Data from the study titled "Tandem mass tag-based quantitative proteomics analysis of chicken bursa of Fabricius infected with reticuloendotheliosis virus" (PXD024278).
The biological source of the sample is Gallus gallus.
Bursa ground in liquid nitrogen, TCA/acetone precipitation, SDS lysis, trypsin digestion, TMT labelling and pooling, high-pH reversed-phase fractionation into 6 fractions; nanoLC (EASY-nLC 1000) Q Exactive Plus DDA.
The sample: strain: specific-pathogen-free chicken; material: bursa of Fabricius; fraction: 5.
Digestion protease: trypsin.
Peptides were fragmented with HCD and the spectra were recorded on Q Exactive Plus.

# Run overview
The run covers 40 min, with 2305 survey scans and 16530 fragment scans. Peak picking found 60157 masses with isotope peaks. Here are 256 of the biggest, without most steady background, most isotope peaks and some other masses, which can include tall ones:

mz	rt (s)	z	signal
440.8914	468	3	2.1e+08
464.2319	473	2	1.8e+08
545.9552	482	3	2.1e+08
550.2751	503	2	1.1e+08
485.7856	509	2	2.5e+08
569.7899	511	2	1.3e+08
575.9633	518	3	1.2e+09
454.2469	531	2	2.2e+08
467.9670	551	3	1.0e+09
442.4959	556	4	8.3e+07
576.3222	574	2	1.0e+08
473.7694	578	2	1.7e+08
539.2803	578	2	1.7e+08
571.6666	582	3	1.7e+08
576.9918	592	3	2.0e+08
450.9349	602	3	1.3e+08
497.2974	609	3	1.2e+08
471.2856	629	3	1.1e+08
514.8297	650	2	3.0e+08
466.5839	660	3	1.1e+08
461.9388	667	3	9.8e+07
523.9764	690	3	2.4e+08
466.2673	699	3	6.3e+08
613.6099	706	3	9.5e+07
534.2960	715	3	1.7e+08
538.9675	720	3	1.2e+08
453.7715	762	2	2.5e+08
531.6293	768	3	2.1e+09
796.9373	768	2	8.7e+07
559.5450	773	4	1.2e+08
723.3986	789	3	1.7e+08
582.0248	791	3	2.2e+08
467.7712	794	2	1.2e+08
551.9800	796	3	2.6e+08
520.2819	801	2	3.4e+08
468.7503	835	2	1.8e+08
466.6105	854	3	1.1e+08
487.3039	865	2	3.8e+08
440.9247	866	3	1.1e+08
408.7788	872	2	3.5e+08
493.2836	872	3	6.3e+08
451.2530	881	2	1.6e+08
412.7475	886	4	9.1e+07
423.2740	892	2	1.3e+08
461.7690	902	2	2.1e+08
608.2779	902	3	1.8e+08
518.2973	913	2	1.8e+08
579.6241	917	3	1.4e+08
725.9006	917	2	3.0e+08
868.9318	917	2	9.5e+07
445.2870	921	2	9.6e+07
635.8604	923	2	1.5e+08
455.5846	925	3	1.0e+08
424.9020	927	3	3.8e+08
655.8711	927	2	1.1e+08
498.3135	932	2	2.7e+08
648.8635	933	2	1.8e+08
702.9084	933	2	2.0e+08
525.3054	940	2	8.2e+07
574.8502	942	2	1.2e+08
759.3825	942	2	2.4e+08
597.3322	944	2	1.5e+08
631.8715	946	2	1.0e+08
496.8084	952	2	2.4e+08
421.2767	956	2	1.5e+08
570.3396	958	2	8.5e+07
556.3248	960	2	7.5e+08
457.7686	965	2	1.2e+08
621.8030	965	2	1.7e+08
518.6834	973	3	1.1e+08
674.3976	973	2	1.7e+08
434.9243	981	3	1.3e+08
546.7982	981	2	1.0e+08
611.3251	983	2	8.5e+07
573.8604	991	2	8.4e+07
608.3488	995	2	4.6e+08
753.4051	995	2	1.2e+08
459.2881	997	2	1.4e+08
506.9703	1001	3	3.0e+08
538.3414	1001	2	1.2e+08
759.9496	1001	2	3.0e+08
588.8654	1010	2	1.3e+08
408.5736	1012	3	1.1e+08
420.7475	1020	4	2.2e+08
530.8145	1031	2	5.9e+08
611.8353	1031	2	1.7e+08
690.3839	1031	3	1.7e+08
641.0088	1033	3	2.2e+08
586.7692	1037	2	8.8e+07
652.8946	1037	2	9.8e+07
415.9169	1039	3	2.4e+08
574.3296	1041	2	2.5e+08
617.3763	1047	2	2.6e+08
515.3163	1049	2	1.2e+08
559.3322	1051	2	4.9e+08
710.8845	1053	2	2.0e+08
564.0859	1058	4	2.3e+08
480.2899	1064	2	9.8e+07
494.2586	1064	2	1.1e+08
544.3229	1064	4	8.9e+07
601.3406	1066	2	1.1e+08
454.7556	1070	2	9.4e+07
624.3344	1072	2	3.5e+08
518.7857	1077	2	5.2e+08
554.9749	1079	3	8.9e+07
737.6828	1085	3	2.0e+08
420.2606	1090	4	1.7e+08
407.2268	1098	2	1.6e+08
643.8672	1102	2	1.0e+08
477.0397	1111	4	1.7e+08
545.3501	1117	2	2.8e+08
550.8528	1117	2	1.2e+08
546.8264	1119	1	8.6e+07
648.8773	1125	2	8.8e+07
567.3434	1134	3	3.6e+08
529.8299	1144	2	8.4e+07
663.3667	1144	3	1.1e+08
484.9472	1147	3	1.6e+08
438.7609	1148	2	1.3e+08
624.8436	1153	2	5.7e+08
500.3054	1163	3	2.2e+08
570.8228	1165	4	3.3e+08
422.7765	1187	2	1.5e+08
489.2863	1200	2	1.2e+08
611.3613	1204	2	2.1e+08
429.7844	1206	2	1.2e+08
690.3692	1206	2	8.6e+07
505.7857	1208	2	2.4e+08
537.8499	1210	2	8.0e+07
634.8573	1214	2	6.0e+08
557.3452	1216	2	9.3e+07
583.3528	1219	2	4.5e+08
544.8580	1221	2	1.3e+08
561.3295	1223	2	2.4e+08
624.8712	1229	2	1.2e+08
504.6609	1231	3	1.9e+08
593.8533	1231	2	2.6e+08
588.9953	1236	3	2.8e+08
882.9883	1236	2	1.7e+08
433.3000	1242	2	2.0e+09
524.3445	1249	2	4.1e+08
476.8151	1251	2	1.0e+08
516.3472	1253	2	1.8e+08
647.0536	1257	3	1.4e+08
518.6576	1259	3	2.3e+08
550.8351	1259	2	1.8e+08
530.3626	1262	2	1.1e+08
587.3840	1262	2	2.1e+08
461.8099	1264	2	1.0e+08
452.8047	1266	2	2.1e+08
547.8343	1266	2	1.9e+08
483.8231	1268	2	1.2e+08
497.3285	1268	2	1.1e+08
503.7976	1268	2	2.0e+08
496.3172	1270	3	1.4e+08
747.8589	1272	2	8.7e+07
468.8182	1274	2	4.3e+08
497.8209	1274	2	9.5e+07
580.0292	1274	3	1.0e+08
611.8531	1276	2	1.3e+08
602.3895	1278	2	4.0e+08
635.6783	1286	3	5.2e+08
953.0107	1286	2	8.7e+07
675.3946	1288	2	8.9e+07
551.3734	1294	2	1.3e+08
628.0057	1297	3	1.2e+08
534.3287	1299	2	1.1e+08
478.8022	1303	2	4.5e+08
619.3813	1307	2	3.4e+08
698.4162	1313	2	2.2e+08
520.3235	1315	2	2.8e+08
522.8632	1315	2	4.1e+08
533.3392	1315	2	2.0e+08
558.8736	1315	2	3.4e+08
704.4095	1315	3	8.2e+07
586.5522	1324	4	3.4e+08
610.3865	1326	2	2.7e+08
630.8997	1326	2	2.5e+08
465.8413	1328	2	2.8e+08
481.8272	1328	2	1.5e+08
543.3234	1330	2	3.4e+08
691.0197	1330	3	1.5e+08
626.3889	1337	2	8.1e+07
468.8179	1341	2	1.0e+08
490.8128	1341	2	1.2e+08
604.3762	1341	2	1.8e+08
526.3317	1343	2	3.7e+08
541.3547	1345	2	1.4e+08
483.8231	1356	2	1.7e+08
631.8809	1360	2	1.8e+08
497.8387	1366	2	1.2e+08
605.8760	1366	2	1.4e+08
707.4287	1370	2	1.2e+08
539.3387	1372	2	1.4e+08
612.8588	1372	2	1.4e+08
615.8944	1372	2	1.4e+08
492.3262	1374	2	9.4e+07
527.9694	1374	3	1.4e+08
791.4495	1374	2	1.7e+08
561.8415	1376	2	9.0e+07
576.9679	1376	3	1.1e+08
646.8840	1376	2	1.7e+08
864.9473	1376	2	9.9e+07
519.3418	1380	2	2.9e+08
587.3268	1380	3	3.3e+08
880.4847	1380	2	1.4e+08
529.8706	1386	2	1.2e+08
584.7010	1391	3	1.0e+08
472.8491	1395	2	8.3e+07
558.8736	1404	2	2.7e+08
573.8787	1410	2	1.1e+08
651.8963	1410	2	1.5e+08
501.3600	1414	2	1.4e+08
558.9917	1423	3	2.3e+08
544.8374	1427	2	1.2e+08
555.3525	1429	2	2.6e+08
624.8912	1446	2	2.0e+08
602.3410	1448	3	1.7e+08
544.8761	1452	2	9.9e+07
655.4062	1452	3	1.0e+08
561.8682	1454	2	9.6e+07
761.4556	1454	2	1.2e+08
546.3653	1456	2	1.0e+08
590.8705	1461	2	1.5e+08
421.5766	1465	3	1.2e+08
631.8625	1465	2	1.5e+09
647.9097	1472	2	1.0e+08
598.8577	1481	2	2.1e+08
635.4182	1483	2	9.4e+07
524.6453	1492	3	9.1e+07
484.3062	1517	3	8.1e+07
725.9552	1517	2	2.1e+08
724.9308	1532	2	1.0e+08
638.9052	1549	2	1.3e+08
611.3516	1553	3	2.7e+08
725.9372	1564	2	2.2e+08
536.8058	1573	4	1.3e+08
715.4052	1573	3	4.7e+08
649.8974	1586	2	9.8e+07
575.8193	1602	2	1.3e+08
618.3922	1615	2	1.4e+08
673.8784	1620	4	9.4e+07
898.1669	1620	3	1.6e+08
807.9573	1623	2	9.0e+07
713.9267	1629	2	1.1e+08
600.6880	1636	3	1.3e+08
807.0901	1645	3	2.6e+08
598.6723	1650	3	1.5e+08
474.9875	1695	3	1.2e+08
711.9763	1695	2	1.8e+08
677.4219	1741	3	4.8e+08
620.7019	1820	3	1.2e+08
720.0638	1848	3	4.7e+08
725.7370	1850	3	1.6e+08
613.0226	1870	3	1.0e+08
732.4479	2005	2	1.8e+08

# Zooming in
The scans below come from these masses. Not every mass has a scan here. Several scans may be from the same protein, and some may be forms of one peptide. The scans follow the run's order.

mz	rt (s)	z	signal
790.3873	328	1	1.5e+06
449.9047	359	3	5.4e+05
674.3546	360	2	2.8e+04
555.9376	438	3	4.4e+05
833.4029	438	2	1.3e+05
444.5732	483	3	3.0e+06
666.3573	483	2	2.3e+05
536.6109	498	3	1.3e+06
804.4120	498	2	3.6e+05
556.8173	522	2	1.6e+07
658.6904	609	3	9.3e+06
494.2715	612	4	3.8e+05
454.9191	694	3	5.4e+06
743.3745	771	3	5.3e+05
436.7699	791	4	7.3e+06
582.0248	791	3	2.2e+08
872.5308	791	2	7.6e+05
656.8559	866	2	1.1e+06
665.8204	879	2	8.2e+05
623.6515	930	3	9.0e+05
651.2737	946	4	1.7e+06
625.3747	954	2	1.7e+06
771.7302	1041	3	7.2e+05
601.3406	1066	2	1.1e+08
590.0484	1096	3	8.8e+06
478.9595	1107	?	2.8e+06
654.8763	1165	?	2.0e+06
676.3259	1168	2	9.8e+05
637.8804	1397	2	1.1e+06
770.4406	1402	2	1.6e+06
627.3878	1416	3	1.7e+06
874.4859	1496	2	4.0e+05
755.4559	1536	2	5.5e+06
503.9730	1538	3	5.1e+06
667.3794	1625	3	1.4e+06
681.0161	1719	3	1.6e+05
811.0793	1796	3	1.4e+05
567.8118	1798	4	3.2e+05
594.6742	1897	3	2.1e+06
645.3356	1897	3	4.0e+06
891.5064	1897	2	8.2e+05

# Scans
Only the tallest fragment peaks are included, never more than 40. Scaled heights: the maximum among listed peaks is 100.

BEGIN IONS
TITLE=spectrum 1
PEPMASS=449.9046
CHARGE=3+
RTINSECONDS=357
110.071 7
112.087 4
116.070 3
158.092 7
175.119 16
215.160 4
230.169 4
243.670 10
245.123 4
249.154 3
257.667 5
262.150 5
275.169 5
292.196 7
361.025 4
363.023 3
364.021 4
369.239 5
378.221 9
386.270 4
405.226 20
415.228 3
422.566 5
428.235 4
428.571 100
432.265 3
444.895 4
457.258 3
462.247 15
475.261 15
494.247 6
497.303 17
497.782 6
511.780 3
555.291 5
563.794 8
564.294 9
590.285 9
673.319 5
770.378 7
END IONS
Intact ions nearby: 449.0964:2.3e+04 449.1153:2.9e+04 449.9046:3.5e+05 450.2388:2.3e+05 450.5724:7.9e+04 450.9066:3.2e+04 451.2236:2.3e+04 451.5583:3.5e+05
Candidate: (tmt)-RQPM(ox)DNVSR
Probability correct: 99%
Interpreted peaks: y1 = 175.119, y2 = 262.150, y4 = 475.261, y5 = 590.285, b1 = 386.270, b2++ = 257.667, b6++ = 494.247, y1-NH3 = 158.092, y2-NH3 = 245.123, y7-CH4SO = 770.378, b2-NH3 = 497.303, b2-NH3++ = 249.154, precursor-CH4SO+++ = 428.571, R-NH3 immonium = 112.087, tag ion = 230.169

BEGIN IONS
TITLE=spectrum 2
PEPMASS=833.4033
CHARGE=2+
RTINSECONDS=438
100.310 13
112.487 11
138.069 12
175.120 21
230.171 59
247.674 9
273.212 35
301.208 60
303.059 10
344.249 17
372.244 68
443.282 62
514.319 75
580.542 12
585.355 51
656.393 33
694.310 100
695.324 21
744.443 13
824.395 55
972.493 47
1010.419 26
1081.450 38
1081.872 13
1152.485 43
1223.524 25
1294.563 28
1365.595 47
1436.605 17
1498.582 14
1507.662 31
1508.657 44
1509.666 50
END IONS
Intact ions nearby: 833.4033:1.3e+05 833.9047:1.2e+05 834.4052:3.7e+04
Candidate: (tmt)-AAAAAASNDSNSGSSR
Probability correct: 99%
Interpreted peaks: y1 = 175.120, y7 = 694.310, y10 = 1010.419, y11 = 1081.450, y12 = 1152.485, y13 = 1223.524, y14 = 1294.563, y15 = 1365.595, b1 = 301.208, b2 = 372.244, b3 = 443.282, b4 = 514.319, b5 = 585.355, b6 = 656.393, b9 = 972.493, a1 = 273.212, a2 = 344.249, precursor-H2O++ = 824.395, tag ion = 230.171

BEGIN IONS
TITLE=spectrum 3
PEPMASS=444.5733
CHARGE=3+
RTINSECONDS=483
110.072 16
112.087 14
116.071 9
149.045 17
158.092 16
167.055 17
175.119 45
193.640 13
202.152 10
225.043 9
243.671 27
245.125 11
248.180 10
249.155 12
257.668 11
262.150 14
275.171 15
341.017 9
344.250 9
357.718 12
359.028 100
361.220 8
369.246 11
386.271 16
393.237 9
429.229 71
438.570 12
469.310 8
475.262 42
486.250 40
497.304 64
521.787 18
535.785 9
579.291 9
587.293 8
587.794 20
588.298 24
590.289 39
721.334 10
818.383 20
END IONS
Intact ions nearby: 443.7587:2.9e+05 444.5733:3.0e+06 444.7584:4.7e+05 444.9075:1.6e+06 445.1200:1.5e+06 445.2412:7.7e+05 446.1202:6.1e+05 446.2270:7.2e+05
Relative to scan 1, the neutral mass is about 15.99 Da lighter. Recurring here: that scan's b1, b2++, y1, y2, y4 and y5. Shifted by that mass, divided by the ion's charge: that scan's b6++ to 486.250.
Candidate: (tmt)-RQPMDNVSR
Probability correct: 99%
Interpreted peaks: y1 = 175.119, y2 = 262.150, y3 = 361.220, y4 = 475.262, y5 = 590.289, y6 = 721.334, y7 = 818.383, b1 = 386.271, b1++ = 193.640, b2++ = 257.668, b5++ = 429.229, b6++ = 486.250, b7++ = 535.785, y1-NH3 = 158.092, y2-NH3 = 245.125, b2-NH3 = 497.304, b2-NH3++ = 249.155, precursor-H2O+++ = 438.570, R-NH3 immonium = 112.087

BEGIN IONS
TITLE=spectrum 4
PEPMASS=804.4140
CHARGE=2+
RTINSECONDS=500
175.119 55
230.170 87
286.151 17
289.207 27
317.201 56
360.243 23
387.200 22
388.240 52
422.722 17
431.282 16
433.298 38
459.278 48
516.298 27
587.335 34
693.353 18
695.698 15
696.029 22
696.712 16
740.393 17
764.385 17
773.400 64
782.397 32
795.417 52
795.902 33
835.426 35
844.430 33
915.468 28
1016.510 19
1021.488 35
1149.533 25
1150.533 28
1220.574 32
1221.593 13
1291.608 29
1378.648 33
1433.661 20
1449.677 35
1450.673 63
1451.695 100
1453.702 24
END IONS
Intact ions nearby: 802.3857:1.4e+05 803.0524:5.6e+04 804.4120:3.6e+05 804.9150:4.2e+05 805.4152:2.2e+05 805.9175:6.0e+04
Candidate: (tmt)-SAAGAGEAATTSTQR
Probability correct: 99%
Interpreted peaks: y1 = 175.119, y6 = 693.353, y7 = 764.385, y8 = 835.426, y10 = 1021.488, y12 = 1149.533, y13 = 1220.574, y14 = 1291.608, b1 = 317.201, b2 = 388.240, b3 = 459.278, b4 = 516.298, b5 = 587.335, b7 = 773.400, b8 = 844.430, b9 = 915.468, b10 = 1016.510, y2-NH3 = 286.151, y3-NH3 = 387.200, a1 = 289.207, a2 = 360.243, a3 = 431.282, precursor-H2O++ = 795.417, precursor-NH3++ = 795.902, tag ion = 230.170, y12 isotope = 1150.533

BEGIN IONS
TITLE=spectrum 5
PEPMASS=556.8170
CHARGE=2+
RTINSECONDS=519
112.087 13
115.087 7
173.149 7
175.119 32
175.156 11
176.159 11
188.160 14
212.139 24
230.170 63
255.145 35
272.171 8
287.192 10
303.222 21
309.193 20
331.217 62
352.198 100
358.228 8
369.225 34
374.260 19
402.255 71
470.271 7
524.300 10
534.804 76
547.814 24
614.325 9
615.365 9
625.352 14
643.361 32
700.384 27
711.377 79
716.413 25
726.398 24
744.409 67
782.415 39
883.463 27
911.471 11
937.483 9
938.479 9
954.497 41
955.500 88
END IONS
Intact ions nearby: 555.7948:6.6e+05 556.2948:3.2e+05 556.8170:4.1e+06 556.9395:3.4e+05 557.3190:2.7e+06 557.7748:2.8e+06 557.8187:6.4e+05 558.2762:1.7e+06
Candidate: (tmt)-TAPGSTPPR
Probability correct: 99%
Interpreted peaks: y1 = 175.119, y2 = 272.171, y3 = 369.225, y4 = 470.271, y6 = 614.325, y7 = 711.377, y8 = 782.415, b1 = 331.217, b2 = 402.255, b5 = 643.361, b6 = 744.409, y2-NH3 = 255.145, y3-NH3 = 352.198, b5-H2O = 625.352, b6-H2O = 726.398, a1 = 303.222, a2 = 374.260, a5 = 615.365, a6 = 716.413, precursor-H2O++ = 547.814, R-NH3 immonium = 112.087, tag ion = 230.170

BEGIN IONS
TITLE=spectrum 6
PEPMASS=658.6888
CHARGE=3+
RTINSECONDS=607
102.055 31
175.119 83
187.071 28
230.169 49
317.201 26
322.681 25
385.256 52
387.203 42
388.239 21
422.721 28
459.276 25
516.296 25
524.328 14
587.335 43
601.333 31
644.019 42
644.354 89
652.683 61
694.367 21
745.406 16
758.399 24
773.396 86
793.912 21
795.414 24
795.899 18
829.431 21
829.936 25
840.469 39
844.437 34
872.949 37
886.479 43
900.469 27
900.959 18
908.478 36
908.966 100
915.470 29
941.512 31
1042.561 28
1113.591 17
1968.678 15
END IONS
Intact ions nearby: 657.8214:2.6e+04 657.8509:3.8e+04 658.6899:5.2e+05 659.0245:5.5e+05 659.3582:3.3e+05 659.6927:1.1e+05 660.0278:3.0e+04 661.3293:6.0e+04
Relative to scan 4, this peptide measures about 366.23 Da heavier. Shared peaks include that scan's b2, b3, b4, b5, b7, b8, b9 and y1.
Candidate: (tmt)-SAAGAGEAATTSTQRPLR
Probability correct: 99%
Interpreted peaks: y1 = 175.119, y3 = 385.256, y11++ = 601.333, y13++ = 694.367, y15++ = 758.399, y16++ = 793.912, y17++ = 829.431, b1 = 317.201, b2 = 388.239, b3 = 459.276, b4 = 516.296, b5 = 587.335, b6 = 644.354, b7 = 773.396, b8 = 844.437, b9 = 915.470, b15++ = 795.414, b17++ = 900.469, y4-NH3 = 524.328, y7-NH3 = 840.469, y8-NH3 = 941.512, y9-NH3 = 1042.561, y10-NH3 = 1113.591, a7 = 745.406, precursor-H2O+++ = 652.683, int(GE) = 187.071, E immonium = 102.055, tag ion = 230.169, y17++ isotope = 829.936

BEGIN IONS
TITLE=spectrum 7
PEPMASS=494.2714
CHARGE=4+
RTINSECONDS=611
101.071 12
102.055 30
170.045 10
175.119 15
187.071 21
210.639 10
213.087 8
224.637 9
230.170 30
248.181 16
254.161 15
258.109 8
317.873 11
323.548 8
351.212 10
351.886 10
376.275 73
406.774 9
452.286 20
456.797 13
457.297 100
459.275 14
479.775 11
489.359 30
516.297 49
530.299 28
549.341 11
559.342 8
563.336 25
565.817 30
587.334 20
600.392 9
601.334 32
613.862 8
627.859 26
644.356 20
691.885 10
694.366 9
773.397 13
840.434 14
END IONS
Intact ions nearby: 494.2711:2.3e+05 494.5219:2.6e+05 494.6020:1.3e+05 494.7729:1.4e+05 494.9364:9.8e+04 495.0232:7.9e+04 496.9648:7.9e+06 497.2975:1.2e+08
The same neutral mass as scan 6, in a different charge state and at about the same time. The peaks in common include that scan's b3, b4, b5, b6, b7, y1, y11++ and y13++.
Candidate: (tmt)-SAAGAGEAATTSTQRPLR
Probability correct: 99%
Interpreted peaks: y1 = 175.119, y8++ = 479.775, y9++ = 530.299, y10++ = 565.817, y11++ = 601.334, y13++ = 694.366, b3 = 459.275, b4 = 516.297, b5 = 587.334, b6 = 644.356, b7 = 773.397, a5 = 559.342, int(AGE) = 258.109, Q immonium = 101.071, E immonium = 102.055, tag ion = 230.170

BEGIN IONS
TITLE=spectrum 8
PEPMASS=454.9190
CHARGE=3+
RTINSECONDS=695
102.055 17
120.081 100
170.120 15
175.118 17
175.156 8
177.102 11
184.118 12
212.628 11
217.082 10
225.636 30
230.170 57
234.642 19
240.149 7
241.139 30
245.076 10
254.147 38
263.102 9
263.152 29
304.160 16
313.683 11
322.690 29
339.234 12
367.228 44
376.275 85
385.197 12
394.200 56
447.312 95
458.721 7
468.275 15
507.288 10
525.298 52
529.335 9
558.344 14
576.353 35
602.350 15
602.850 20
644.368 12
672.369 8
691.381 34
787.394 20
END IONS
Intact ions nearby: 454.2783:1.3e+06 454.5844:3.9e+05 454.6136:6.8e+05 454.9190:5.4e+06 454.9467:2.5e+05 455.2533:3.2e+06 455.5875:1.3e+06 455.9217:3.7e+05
Candidate: (tmt)-HTGFDEAK(tmt)
Probability correct: 99%
Interpreted peaks: y1 = 376.275, y2 = 447.312, y3 = 576.353, y4 = 691.381, b1 = 367.228, b1++ = 184.118, b2 = 468.275, b2++ = 234.642, b3 = 525.298, b3++ = 263.152, b4 = 672.369, b5 = 787.394, b5++ = 394.200, b6++ = 458.721, y3-H2O = 558.344, b2-H2O++ = 225.636, b3-H2O = 507.288, b3-H2O++ = 254.147, b5-H2O++ = 385.197, a1 = 339.234, a4 = 644.368, int(DE-CO) = 217.082, int(DE) = 245.076, int(FD) = 263.102, E immonium = 102.055, F immonium = 120.081, tag ion = 230.170

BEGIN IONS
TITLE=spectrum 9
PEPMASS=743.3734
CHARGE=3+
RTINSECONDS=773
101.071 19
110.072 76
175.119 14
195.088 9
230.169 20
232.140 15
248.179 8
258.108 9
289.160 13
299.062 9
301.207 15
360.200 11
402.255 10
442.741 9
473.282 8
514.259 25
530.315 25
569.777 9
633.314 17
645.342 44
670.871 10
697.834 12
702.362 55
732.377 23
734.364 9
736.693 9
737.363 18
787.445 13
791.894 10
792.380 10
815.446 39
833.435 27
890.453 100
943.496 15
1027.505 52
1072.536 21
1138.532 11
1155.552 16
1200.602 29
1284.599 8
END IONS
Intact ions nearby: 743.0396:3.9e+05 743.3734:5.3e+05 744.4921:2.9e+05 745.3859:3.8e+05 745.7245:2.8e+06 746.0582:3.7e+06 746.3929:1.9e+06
Candidate: (tmt)-ATQN(deam)GIQEQHGTVC(cam)IQGR at M+1
Probability correct: 90%
Interpreted peaks: y1 = 175.119, y2 = 232.140, y3 = 360.200, y4 = 473.282, y5 = 633.314, y6 = 732.377, y7 = 833.435, y8 = 890.453, y9 = 1027.505, y9++ = 514.259, y10 = 1155.552, y11 = 1284.599, y14++ = 791.894, b1 = 301.207, b2 = 402.255, b3 = 530.315, b4 = 645.342, b5 = 702.362, b6 = 815.446, b7 = 943.496, b8 = 1072.536, b9 = 1200.602, b11++ = 697.834, y10-NH3 = 1138.532, y10-NH3++ = 569.777, a6 = 787.445, precursor-NH3+++ = 737.363, int(HG) = 195.088, int(QE) = 258.108, Q immonium = 101.071, H immonium = 110.072, tag ion = 230.169

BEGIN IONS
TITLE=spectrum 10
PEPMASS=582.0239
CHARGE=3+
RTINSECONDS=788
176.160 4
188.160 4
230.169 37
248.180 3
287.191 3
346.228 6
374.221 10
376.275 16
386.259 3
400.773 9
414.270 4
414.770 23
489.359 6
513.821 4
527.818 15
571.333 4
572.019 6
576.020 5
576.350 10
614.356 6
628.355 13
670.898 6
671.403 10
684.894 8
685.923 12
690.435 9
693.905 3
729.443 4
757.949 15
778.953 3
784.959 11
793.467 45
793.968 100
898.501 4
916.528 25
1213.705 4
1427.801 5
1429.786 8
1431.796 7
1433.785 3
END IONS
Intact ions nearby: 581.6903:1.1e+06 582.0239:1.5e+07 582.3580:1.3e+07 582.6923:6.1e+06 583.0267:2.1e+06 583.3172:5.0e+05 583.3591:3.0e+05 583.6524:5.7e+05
Candidate: (tmt)-GSPK(tmt)PESNIK(tmt)
Probability correct: 99%
Interpreted peaks: y1 = 376.275, y2 = 489.359, y4 = 690.435, y6 = 916.528, y8++ = 685.923, y9++ = 729.443, b1 = 287.191, b2 = 374.221, b4++ = 414.770, b6++ = 527.818, b7++ = 571.333, b8++ = 628.355, b9++ = 684.894, a2 = 346.228, precursor-H2O+++ = 576.020, precursor-NH3+++ = 576.350, tag ion = 230.169

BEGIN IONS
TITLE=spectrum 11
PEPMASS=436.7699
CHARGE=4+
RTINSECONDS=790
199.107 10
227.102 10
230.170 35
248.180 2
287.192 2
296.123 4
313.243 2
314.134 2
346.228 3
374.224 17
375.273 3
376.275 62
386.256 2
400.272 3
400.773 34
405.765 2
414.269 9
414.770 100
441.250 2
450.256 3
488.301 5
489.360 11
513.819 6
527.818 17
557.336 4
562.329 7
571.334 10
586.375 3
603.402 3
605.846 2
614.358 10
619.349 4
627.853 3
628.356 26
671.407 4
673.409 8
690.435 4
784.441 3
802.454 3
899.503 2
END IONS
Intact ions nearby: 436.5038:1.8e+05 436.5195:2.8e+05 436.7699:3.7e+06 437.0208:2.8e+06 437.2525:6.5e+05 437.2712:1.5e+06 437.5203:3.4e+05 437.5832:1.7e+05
Same neutral mass as scan 10, at another charge and at about the same time. The peaks in common include that scan's b2, b4++, b6++, b7++, b8++, y1, y2 and y4.
Candidate: (tmt)-GSPK(tmt)PESNIK(tmt)
Probability correct: 99%
Interpreted peaks: y1 = 376.275, y2 = 489.360, y3 = 603.402, y4 = 690.435, b1 = 287.192, b2 = 374.224, b4++ = 414.770, b6++ = 527.818, b7++ = 571.334, b8++ = 628.356, y3-NH3 = 586.375, y4-NH3 = 673.409, y5-NH3 = 802.454, y6-NH3 = 899.503, y6-NH3++ = 450.256, b4-H2O++ = 405.765, b7-H2O++ = 562.329, b8-H2O++ = 619.349, a2 = 346.228, int(PE-CO) = 199.107, int(PE) = 227.102, int(PES-H2O) = 296.123, int(PES) = 314.134, tag ion = 230.170

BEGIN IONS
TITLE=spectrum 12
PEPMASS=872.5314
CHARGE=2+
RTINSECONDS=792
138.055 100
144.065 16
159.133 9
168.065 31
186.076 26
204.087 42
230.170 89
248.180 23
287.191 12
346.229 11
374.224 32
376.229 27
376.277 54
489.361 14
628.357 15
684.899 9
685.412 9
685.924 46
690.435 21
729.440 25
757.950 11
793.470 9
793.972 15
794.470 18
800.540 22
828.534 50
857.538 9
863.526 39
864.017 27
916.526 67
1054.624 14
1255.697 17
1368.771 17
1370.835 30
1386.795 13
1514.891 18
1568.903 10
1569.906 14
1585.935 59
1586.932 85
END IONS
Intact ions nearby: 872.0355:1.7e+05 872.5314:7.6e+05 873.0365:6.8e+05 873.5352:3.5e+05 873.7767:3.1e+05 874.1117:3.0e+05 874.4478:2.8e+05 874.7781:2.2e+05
The same neutral mass as scan 10, at another charge and at about the same time. The peaks in common include that scan's b8++, b9++, y1, y2, y4, y6, y8++ and y9++.
Candidate: (tmt)-GSPK(tmt)PESNIK(tmt)
Probability correct: 99%
Interpreted peaks: y1 = 376.277, y2 = 489.361, y4 = 690.435, y6 = 916.526, y8 = 1370.835, y8++ = 685.924, y9++ = 729.440, b1 = 287.191, b2 = 374.224, b4 = 828.534, b6 = 1054.624, b8 = 1255.697, b8++ = 628.357, b9++ = 684.899, a2 = 346.229, a4 = 800.540, precursor-H2O++ = 863.526, precursor-NH3++ = 864.017, tag ion = 230.170

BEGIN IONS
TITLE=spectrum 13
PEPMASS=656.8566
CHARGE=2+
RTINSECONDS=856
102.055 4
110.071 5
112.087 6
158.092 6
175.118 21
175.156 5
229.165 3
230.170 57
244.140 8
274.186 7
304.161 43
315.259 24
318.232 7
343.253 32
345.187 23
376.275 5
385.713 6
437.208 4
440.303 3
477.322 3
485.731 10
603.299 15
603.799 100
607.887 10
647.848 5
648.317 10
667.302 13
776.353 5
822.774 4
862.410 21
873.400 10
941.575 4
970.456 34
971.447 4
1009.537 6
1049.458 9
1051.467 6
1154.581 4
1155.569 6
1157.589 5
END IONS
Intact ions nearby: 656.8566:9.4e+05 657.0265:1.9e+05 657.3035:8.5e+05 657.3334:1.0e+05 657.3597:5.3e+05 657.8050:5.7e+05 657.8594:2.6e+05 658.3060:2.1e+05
Candidate: (tmt)-LPPGTGAADER
Probability correct: 80%
Interpreted peaks: y1 = 175.118, y2 = 304.161, y8 = 776.353, y9 = 873.400, y9++ = 437.208, y10 = 970.456, y10++ = 485.731, b1 = 343.253, b2 = 440.303, b9 = 1009.537, y1-NH3 = 158.092, a1 = 315.259, precursor-H2O++ = 647.848, E immonium = 102.055, R-NH3 immonium = 112.087, tag ion = 230.170

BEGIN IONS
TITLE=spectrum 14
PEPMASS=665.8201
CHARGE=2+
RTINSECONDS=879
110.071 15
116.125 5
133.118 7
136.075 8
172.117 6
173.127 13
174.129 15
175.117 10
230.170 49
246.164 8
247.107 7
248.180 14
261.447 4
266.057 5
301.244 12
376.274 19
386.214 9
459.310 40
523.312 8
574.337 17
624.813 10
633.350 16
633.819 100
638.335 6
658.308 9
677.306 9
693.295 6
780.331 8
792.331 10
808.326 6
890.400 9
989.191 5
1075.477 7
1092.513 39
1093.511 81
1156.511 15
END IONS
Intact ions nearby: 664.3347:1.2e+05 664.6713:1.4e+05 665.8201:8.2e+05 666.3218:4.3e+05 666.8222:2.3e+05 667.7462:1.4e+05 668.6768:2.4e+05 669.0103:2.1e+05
Candidate: none found

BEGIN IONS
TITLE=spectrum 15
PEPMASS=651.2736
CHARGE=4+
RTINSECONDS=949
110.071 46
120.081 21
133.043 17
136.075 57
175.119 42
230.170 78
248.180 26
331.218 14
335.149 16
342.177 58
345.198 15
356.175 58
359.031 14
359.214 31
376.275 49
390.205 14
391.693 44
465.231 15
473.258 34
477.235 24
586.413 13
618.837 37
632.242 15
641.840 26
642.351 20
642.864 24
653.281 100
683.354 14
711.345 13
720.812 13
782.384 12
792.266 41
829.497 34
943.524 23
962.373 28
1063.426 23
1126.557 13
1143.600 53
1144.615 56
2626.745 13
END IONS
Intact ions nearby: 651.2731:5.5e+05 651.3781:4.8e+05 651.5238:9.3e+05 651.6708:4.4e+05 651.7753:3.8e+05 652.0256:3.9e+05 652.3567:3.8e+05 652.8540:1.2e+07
Candidate: (tmt)-C(cam)SPHAFC(cam)TDYATGLC(cam)C(cam)HC(cam)R
Probability correct: 99%
Interpreted peaks: y1 = 175.119, y2 = 335.149, y4 = 632.242, y5 = 792.266, y7 = 962.373, y8 = 1063.426, b1 = 390.205, b2 = 477.235, b4 = 711.345, b4++ = 356.175, b5 = 782.384, b5++ = 391.693, b6++ = 465.231, b9++ = 653.281, a4 = 683.354, H immonium = 110.071, F immonium = 120.081, C(cam) immonium = 133.043, Y immonium = 136.075, tag ion = 230.170

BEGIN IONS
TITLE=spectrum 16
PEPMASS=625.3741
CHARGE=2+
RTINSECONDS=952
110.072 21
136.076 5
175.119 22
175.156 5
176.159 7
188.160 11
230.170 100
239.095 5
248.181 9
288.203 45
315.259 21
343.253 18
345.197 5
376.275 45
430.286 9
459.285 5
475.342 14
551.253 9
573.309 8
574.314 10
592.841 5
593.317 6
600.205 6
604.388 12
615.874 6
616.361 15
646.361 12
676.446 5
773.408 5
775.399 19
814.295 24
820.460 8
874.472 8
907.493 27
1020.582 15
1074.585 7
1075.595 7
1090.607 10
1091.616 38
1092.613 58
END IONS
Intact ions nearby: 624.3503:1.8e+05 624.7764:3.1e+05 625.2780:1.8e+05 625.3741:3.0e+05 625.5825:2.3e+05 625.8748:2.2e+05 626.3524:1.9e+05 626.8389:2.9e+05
Candidate: (tmt)-LSSEEVK(tmt)
Probability correct: 99%
Interpreted peaks: y1 = 376.275, y2 = 475.342, y3 = 604.388, y5 = 820.460, y6 = 907.493, b1 = 343.253, b2 = 430.286, b4 = 646.361, b5 = 775.399, b6 = 874.472, a1 = 315.259, precursor-H2O++ = 616.361, tag ion = 230.170

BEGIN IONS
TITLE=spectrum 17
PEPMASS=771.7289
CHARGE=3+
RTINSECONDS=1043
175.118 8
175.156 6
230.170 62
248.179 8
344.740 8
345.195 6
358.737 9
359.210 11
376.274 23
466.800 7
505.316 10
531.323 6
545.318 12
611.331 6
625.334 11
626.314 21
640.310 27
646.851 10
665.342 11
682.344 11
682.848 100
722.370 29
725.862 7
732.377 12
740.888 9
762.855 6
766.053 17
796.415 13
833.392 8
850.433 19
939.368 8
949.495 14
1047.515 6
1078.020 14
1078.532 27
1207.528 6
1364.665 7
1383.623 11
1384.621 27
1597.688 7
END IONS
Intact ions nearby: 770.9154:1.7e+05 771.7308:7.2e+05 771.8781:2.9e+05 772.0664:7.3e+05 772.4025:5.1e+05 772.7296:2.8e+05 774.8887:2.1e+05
Candidate: (tmt)-EK(tmt)PFEC(cam)DVQGC(cam)EK(tmt)
Probability correct: 99%
Interpreted peaks: y1 = 376.274, y2 = 505.316, y3 = 665.342, y4 = 722.370, y5 = 850.433, y6 = 949.495, y11 = 1597.688, b1 = 359.210, b2++ = 358.737, b5++ = 545.318, b6++ = 625.334, b7++ = 682.848, b8++ = 732.377, b9++ = 796.415, y5-NH3 = 833.392, y8-NH3 = 1207.528, precursor-NH3+++ = 766.053, tag ion = 230.170

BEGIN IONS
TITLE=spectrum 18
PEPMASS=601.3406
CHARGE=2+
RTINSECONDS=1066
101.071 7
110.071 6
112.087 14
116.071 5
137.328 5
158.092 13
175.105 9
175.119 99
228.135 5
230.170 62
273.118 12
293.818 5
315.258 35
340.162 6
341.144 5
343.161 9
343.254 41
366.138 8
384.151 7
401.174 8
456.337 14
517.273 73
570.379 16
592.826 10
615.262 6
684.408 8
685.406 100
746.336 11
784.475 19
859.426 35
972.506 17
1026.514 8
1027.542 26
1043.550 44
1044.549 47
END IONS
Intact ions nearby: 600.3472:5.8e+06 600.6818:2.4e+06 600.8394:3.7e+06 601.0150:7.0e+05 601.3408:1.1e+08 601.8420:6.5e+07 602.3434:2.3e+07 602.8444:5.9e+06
Candidate: (tmt)-ILNDVQDR
Probability correct: 99%
Interpreted peaks: y1 = 175.119, y4 = 517.273, y6 = 746.336, y7 = 859.426, b1 = 343.254, b2 = 456.337, b3 = 570.379, b4 = 685.406, b5 = 784.475, y1-NH3 = 158.092, y2-NH3 = 273.118, y3-NH3 = 401.174, a1 = 315.258, precursor-NH3++ = 592.826, int(LN) = 228.135, int(LND) = 343.161, Q immonium = 101.071, R-NH3 immonium = 112.087, tag ion = 230.170

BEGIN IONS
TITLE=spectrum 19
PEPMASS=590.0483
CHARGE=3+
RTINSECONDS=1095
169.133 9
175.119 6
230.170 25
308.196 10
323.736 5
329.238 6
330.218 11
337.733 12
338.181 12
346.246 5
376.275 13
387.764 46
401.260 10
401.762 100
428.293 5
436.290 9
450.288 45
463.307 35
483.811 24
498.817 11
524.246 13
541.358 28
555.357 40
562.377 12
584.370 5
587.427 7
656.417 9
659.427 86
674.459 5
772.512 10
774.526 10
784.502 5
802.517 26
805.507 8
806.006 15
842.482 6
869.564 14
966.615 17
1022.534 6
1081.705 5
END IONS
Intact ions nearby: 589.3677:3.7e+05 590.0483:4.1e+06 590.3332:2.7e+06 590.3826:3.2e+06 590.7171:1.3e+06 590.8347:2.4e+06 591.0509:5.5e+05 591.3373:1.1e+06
Candidate: (tmt)-K(tmt)SQPPLPVSK(tmt)
Probability correct: 99%
Interpreted peaks: y1 = 376.275, y2 = 463.307, y3 = 562.377, y4 = 659.427, y4++ = 330.218, y5 = 772.512, y6 = 869.564, y7 = 966.615, y7++ = 483.811, b1 = 587.427, b2 = 674.459, b2++ = 337.733, b3 = 802.517, b3++ = 401.762, b4++ = 450.288, b5++ = 498.817, b6++ = 555.357, b3-H2O = 784.502, a3 = 774.526, precursor-NH3+++ = 584.370, int(PPL) = 308.196, tag ion = 230.170

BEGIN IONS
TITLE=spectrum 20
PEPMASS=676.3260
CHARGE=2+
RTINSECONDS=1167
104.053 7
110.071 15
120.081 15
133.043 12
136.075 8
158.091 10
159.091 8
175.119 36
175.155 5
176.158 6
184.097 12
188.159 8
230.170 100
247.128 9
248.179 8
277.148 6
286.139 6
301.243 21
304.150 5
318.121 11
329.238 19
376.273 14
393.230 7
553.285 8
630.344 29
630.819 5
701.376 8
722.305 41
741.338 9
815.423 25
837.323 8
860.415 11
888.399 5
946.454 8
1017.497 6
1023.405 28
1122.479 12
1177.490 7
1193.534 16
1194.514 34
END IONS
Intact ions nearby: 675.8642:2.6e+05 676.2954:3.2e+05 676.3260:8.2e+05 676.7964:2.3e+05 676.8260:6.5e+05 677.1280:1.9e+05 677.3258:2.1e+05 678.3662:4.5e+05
Candidate: (tmt)-VWDANMAC(cam)R
Probability correct: 99%
Interpreted peaks: y1 = 175.119, y6 = 722.305, y7 = 837.323, y8 = 1023.405, b1 = 329.238, b3 = 630.344, b4 = 701.376, b5 = 815.423, b6 = 946.454, b7 = 1017.497, y1-NH3 = 158.091, y2-NH3 = 318.121, a1 = 301.243, M immonium = 104.053, C(cam) immonium = 133.043, W immonium = 159.091, tag ion = 230.170

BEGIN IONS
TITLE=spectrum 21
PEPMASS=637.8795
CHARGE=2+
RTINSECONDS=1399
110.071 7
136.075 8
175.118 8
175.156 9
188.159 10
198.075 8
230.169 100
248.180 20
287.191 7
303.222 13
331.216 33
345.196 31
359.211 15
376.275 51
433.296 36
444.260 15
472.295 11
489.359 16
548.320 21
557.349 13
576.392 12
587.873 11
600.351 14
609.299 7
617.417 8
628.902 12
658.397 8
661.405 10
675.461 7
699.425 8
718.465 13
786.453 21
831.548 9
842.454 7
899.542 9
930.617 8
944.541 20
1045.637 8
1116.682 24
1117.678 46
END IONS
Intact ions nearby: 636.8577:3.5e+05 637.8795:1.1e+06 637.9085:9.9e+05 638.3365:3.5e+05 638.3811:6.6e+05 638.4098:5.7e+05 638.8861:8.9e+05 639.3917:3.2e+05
Candidate: (tmt)-TPWLDGK(tmt)
Probability correct: 99%
Interpreted peaks: y1 = 376.275, y2 = 433.296, y3 = 548.320, y4 = 661.405, y6 = 944.541, b1 = 331.216, b5 = 842.454, a1 = 303.222, tag ion = 230.169

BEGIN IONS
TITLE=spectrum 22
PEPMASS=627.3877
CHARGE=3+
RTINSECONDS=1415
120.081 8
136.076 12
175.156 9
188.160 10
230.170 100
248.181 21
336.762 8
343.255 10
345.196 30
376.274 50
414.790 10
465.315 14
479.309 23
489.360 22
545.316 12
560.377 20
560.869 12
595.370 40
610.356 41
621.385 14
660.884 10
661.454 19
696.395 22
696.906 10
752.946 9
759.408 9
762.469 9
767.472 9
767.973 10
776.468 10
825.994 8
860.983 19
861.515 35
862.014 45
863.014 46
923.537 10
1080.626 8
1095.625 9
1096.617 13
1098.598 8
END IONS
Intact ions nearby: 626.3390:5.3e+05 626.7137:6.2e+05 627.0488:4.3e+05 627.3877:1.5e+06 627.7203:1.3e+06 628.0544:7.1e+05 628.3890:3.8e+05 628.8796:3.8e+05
Candidate: (tmt)-K(tmt)LQEFDTALK(tmt)
Probability correct: 99%
Interpreted peaks: y1 = 376.274, y2 = 489.360, y4 = 661.454, y5 = 776.468, y6 = 923.537, b3++ = 414.790, b4++ = 479.309, b6++ = 610.356, b7++ = 660.884, b8++ = 696.395, b9++ = 752.946, precursor-H2O+++ = 621.385, F immonium = 120.081, tag ion = 230.170

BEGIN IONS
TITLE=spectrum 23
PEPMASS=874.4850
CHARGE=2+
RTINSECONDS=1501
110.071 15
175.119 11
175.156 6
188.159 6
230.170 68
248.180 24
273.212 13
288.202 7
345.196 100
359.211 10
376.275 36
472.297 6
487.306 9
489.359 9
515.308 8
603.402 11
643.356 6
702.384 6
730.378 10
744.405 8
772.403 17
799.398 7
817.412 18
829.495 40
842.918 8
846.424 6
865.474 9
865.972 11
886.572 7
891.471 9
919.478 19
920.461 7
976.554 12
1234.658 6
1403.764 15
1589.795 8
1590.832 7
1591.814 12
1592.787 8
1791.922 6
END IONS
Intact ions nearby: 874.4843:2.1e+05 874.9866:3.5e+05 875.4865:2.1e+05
Candidate: (tmt)-N(deam)GIQEFPENIK(tmt)
Probability correct: 99%
Interpreted peaks: y1 = 376.275, y2 = 489.359, y3 = 603.402, y5 = 829.495, y6 = 976.554, y10 = 1403.764, y10++ = 702.384, b1 = 345.196, b3 = 515.308, b4 = 643.356, b5 = 772.403, b6 = 919.478, a3 = 487.306, a5 = 744.405, a6 = 891.471, precursor-H2O++ = 865.474, precursor-NH3++ = 865.972, tag ion = 230.170

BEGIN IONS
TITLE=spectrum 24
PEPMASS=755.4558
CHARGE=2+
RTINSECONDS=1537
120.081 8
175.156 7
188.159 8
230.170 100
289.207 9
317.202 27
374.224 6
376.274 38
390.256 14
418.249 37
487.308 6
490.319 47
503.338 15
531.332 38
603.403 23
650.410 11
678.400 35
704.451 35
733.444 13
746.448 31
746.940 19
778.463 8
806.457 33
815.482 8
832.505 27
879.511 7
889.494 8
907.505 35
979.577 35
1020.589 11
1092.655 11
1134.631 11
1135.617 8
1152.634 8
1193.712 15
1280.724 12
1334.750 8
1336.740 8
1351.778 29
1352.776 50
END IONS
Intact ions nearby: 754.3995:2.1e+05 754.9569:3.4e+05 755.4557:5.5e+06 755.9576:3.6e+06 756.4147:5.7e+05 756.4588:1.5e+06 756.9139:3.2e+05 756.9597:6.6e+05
Candidate: (tmt)-STLFQTINK(tmt)
Probability correct: 99%
Interpreted peaks: y1 = 376.274, y2 = 490.319, y3 = 603.403, y4 = 704.451, y5 = 832.505, y6 = 979.577, y7 = 1092.655, y8 = 1193.712, b1 = 317.202, b2 = 418.249, b3 = 531.332, b4 = 678.400, b5 = 806.457, b6 = 907.505, b7 = 1020.589, b8 = 1134.631, y5-NH3 = 815.482, b6-H2O = 889.494, a1 = 289.207, a2 = 390.256, a3 = 503.338, a4 = 650.410, a5 = 778.463, a6 = 879.511, precursor-H2O++ = 746.448, precursor-NH3++ = 746.940, F immonium = 120.081, tag ion = 230.170

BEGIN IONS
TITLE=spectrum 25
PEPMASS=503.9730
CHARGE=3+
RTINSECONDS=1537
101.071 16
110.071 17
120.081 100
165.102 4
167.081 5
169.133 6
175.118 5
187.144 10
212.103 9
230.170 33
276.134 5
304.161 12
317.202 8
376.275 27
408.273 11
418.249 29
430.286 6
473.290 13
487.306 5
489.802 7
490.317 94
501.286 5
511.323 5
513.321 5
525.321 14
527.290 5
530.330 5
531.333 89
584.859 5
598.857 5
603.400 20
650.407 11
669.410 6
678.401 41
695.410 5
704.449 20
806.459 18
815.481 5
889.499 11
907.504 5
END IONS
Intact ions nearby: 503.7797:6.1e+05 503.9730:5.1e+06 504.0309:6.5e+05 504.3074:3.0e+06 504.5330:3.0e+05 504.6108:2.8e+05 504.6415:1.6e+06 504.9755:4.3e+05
Same neutral mass as scan 24, at another charge and at about the same time. Recurring here: that scan's b3, b4, b5, b6, y1, y2, y3 and y4.
Candidate: (tmt)-STLFQTINK(tmt)
Probability correct: 99%
Interpreted peaks: y1 = 376.275, y2 = 490.317, y3 = 603.400, y4 = 704.449, b1 = 317.202, b2 = 418.249, b3 = 531.333, b4 = 678.401, b5 = 806.459, b6 = 907.504, y2-NH3 = 473.290, y5-NH3 = 815.481, b3-H2O = 513.321, b6-H2O = 889.499, a4 = 650.407, int(FQ) = 276.134, Q immonium = 101.071, F immonium = 120.081, tag ion = 230.170

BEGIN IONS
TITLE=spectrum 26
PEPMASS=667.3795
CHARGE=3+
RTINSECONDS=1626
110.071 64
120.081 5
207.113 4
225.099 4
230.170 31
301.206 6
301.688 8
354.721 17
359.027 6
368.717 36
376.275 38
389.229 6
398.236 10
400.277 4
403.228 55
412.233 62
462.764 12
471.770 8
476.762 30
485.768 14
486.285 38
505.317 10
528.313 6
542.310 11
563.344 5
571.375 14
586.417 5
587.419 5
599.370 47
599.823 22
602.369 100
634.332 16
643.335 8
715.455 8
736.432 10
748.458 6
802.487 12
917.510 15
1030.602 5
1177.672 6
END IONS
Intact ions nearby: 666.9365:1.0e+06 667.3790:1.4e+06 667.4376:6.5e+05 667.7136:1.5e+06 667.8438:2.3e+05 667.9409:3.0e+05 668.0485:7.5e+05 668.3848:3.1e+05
Candidate: (tmt)-AANIHSFIDSLPEK(tmt)
Probability correct: 99%
Interpreted peaks: y1 = 376.275, y2 = 505.317, y3 = 602.369, y3++ = 301.688, y4 = 715.455, y5 = 802.487, y6 = 917.510, y7 = 1030.602, y8 = 1177.672, b1 = 301.206, b3 = 486.285, b4 = 599.370, b5 = 736.432, b5++ = 368.717, b6++ = 412.233, b7++ = 485.768, b8++ = 542.310, b9++ = 599.823, b10++ = 643.335, b6-H2O++ = 403.228, b7-H2O++ = 476.762, b10-H2O++ = 634.332, a4 = 571.375, int(HS) = 225.099, H immonium = 110.071, F immonium = 120.081, tag ion = 230.170

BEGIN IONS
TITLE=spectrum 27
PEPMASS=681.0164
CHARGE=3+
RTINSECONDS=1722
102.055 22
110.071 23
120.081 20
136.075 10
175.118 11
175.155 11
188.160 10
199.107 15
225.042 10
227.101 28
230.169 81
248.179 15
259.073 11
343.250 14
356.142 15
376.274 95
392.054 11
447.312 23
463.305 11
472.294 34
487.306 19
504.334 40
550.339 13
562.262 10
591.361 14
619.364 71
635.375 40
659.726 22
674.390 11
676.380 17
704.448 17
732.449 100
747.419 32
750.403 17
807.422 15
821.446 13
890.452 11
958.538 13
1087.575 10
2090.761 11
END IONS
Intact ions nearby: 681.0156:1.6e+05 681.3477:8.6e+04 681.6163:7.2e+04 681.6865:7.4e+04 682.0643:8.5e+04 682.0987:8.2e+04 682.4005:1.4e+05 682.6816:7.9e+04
Candidate: (tmt)-LEFLPEEM(ox)GDMQK(tmt)
Probability correct: 99%
Interpreted peaks: y1 = 376.274, y2 = 504.334, y3 = 635.375, y4 = 750.403, y5 = 807.422, b1 = 343.250, b2 = 472.294, b3 = 619.364, b4 = 732.449, b6 = 958.538, b7 = 1087.575, y2-NH3 = 487.306, y6-CH4SO = 890.452, a3 = 591.361, a4 = 704.448, int(PE-CO) = 199.107, int(PE) = 227.101, int(PEE) = 356.142, E immonium = 102.055, F immonium = 120.081, tag ion = 230.169

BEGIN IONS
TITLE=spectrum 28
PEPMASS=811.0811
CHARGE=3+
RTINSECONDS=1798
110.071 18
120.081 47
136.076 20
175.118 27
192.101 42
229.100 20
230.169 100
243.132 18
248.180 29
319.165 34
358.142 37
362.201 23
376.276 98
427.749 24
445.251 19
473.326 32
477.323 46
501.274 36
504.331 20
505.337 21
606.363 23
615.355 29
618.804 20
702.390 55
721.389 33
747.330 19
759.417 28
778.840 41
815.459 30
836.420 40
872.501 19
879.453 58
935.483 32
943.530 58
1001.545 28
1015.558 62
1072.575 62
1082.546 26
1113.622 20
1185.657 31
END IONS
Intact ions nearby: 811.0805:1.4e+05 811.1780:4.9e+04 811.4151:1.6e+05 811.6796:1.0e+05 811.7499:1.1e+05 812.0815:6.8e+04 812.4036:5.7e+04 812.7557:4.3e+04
Candidate: K(tmt)FMQDPMEIFVDDETK(tmt)
Probability correct: 90%
Other contenders: (tmt)-KFMQDPMEIFVDDETK(tmt) (confidence 5%)
Positional isomers that this scan does not fully resolve.
Interpreted peaks (best match): y1 = 376.276, y2 = 477.323, y3 = 606.363, y4 = 721.389, y5 = 836.420, y6 = 935.483, y7 = 1082.546, b2 = 505.337, b5 = 879.453, b8++ = 618.804, int(PME) = 358.142, F immonium = 120.081, tag ion = 230.169

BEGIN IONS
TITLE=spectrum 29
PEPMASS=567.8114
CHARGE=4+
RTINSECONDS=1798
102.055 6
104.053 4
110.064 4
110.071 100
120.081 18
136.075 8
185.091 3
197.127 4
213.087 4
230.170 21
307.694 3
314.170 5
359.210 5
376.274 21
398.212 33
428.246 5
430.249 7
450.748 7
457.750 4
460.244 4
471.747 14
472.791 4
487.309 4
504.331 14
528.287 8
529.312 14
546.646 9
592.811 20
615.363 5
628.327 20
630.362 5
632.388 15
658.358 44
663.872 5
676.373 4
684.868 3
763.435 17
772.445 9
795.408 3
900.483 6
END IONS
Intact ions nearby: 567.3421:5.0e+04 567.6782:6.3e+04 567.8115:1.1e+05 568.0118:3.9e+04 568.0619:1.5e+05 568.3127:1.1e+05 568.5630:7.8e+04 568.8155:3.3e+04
Candidate: (tmt)-EAVEHFLEALHMQQK(tmt)
Probability correct: 99%
Interpreted peaks: y1 = 376.274, y2 = 504.331, y3 = 632.388, y4 = 763.435, y5 = 900.483, y5++ = 450.748, y9++ = 663.872, b1 = 359.210, b2 = 430.249, b3 = 529.312, b4 = 658.358, b5 = 795.408, b5++ = 398.212, b6++ = 471.747, b7++ = 528.287, b8++ = 592.811, b9++ = 628.327, b10++ = 684.868, y2-NH3 = 487.309, y3-NH3 = 615.363, a4 = 630.362, int(LEA) = 314.170, E immonium = 102.055, M immonium = 104.053, H immonium = 110.071, F immonium = 120.081, tag ion = 230.170

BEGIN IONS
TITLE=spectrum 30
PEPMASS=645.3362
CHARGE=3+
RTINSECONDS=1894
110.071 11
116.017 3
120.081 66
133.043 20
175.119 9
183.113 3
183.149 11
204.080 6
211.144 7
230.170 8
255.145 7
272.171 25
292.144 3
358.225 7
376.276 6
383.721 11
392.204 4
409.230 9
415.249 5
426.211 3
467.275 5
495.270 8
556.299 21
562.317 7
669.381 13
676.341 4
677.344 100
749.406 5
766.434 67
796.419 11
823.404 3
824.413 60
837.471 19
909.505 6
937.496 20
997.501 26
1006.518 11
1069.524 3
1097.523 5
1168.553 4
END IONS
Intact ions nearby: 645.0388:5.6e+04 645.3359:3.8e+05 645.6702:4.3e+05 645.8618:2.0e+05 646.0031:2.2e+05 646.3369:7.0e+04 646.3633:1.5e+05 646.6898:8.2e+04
Candidate: (tmt)-QGFDFLC(cam)APLFHPR
Probability correct: 99%
Interpreted peaks: y1 = 175.119, y2 = 272.171, y3 = 409.230, y4 = 556.299, y5 = 669.381, y6 = 766.434, y6++ = 383.721, y7 = 837.471, y8 = 997.501, b1 = 358.225, b2 = 415.249, b3 = 562.317, b4 = 677.344, b5 = 824.413, b6 = 937.496, b7 = 1097.523, b8 = 1168.553, y2-NH3 = 255.145, y3-NH3 = 392.204, y6-NH3 = 749.406, b12-NH3++ = 823.404, a5 = 796.419, a6 = 909.505, int(PL-CO) = 183.149, int(PL) = 211.144, int(PLFH) = 495.270, H immonium = 110.071, F immonium = 120.081, C(cam) immonium = 133.043, tag ion = 230.170

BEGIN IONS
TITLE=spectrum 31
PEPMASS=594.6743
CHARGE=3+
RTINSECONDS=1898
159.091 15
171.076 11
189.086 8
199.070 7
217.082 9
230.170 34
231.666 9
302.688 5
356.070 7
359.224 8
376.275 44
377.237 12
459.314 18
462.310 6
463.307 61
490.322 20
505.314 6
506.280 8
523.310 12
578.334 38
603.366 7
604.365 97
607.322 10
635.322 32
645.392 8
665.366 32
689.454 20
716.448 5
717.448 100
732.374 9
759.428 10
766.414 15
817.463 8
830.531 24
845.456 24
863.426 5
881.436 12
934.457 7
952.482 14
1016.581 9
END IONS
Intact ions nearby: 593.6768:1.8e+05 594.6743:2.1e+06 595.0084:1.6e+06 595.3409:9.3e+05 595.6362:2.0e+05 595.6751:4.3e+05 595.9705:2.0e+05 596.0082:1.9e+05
Candidate: (tmt)-FINLLADTSDSK(tmt)
Probability correct: 99%
Interpreted peaks: y1 = 376.275, y2 = 463.307, y3 = 578.334, y4 = 665.366, y5 = 766.414, y6 = 881.436, y7 = 952.482, b1 = 377.237, b2 = 490.322, b3 = 604.365, b4 = 717.448, b5 = 830.531, y6-H2O = 863.426, a4 = 689.454, int(TS-H2O) = 171.076, int(TS) = 189.086, int(DT-H2O) = 199.070, int(DT) = 217.082, tag ion = 230.170

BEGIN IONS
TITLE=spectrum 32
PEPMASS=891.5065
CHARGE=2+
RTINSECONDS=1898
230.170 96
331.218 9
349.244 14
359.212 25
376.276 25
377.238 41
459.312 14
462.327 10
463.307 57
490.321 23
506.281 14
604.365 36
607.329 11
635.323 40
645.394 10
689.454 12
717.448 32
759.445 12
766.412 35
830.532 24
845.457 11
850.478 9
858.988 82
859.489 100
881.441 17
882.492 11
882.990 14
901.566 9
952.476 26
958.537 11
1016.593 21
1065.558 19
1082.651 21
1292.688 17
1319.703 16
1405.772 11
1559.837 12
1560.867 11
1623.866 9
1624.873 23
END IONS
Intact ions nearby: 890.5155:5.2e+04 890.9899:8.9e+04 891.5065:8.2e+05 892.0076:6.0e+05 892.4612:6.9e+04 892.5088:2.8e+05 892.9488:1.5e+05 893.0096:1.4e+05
Same neutral mass as scan 31, at another charge and at about the same time. The peaks in common include scan 31's b3, b4, b5, y1, y2, y5, y6 and y7.
Candidate: (tmt)-FINLLADTSDSK(tmt)
Probability correct: 99%
Interpreted peaks: y1 = 376.276, y2 = 463.307, y5 = 766.412, y6 = 881.441, y7 = 952.476, y8 = 1065.558, y10 = 1292.688, y11 = 1405.772, b1 = 377.238, b2 = 490.321, b3 = 604.365, b4 = 717.448, b5 = 830.532, b6 = 901.566, b7 = 1016.593, b10 = 1319.703, a1 = 349.244, a2 = 462.327, a4 = 689.454, precursor-H2O++ = 882.492, precursor-NH3++ = 882.990, tag ion = 230.170

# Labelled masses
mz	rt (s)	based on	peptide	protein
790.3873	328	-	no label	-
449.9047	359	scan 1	(tmt)-RQPM(ox)DNVSR	INTS1
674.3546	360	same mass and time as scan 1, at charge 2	(tmt)-RQPM(ox)DNVSR	INTS1
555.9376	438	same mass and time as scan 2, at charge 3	(tmt)-AAAAAASNDSNSGSSR	RBM15
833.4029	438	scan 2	(tmt)-AAAAAASNDSNSGSSR	RBM15
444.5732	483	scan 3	(tmt)-RQPMDNVSR	INTS1
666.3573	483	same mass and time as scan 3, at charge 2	(tmt)-RQPMDNVSR	INTS1
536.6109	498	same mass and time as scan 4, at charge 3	(tmt)-SAAGAGEAATTSTQR	RBM15
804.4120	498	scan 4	(tmt)-SAAGAGEAATTSTQR	RBM15
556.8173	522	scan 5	(tmt)-TAPGSTPPR	NID2
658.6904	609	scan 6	(tmt)-SAAGAGEAATTSTQRPLR	RBM15
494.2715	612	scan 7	(tmt)-SAAGAGEAATTSTQRPLR	RBM15
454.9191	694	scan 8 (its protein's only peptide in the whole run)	(tmt)-HTGFDEAK(tmt)	IREB2 (rests on one peptide)
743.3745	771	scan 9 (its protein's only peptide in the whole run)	(tmt)-ATQN(deam)GIQEQHGTVC(cam)IQGR at M+1	CENPF (rests on one peptide)
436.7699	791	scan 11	(tmt)-GSPK(tmt)PESNIK(tmt)	LSP1P1
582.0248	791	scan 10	(tmt)-GSPK(tmt)PESNIK(tmt)	LSP1P1
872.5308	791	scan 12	(tmt)-GSPK(tmt)PESNIK(tmt)	LSP1P1
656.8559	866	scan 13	(tmt)-LPPGTGAADER (uncertain)	RBM15, if the peptide is right
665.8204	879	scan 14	no label	-
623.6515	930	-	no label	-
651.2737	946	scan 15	(tmt)-C(cam)SPHAFC(cam)TDYATGLC(cam)C(cam)HC(cam)R	NID2
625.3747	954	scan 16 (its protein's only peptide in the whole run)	(tmt)-LSSEEVK(tmt)	CENPF (rests on one peptide)
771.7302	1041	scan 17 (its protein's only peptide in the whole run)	(tmt)-EK(tmt)PFEC(cam)DVQGC(cam)EK(tmt)	MTF1 (rests on one peptide)
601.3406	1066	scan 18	(tmt)-ILNDVQDR	DDX39B
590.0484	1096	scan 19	(tmt)-K(tmt)SQPPLPVSK(tmt)	LSP1P1
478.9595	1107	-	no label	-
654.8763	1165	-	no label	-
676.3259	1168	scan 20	(tmt)-VWDANMAC(cam)R	INTS1
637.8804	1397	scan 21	(tmt)-TPWLDGK(tmt)	a variant or close relative of PPIB
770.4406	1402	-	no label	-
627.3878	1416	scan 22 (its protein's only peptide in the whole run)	(tmt)-K(tmt)LQEFDTALK(tmt)	ZW10 (rests on one peptide)
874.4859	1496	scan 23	(tmt)-N(deam)GIQEFPENIK(tmt)	ERBIN
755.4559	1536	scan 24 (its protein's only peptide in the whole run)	(tmt)-STLFQTINK(tmt)	Monocarboxylate transporter 1 (A0A8V0ZSH6) (rests on one peptide)
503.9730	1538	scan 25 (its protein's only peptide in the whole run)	(tmt)-STLFQTINK(tmt)	Monocarboxylate transporter 1 (A0A8V0ZSH6) (rests on one peptide)
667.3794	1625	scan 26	(tmt)-AANIHSFIDSLPEK(tmt)	ABCB1
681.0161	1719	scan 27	(tmt)-LEFLPEEM(ox)GDMQK(tmt)	ERBIN
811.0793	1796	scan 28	K(tmt)FMQDPMEIFVDDETK(tmt) (site uncertain)	DDX39B
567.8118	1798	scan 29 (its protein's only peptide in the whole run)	(tmt)-EAVEHFLEALHMQQK(tmt)	PEX5 (rests on one peptide)
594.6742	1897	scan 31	(tmt)-FINLLADTSDSK(tmt)	INTS1
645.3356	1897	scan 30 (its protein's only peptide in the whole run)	(tmt)-QGFDFLC(cam)APLFHPR	PRMT5 (rests on one peptide)
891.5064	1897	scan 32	(tmt)-FINLLADTSDSK(tmt)	INTS1

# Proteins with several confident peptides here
- Scans 1, 3, 20, 31 and 32: 3 peptides of Integrator complex subunit 1 (INTS1, A0A8V0Z496). These scans cover residues 340-348, 1839-1850 and 1856-1864 of its 2187 residues.
- Scans 2, 4, 6 and 7: 3 peptides of RNA-binding protein 15 (RBM15, A0A8V1ABA2). These scans cover residues 53-68 and 870-887 of its 955 residues. Scan 13 may belong here too.
- Scans 5 and 15: 2 peptides of Nidogen 2 (NID2, A0A8V0ZB31). These scans cover residues 374-392 and 947-955 of its 1325 residues.
- Scans 9 and 16: 2 peptides of Centromere protein F (CENPF, A0A8V0Z9Z7). These scans cover residues 1132-1149 and 1395-1401 of its 2952 residues.
- Scans 10, 11, 12 and 19: 2 peptides of Lymphocyte-specific protein 1 pseudo 1 (LSP1P1, A0A8V1A0S3). These scans cover residues 322-331 and 409-418 of its 447 residues.
- Scans 18 and 28: 2 peptides of Spliceosome RNA helicase DDX39B (DDX39B, Q5ZHZ0). These scans cover residues 241-256 and 399-406 of its 428 residues.
- Scans 23 and 27: 2 peptides of Erbin (ERBIN, A0A8V0YHK9). These scans cover residues 102-112 and 357-369 of its 1467 residues.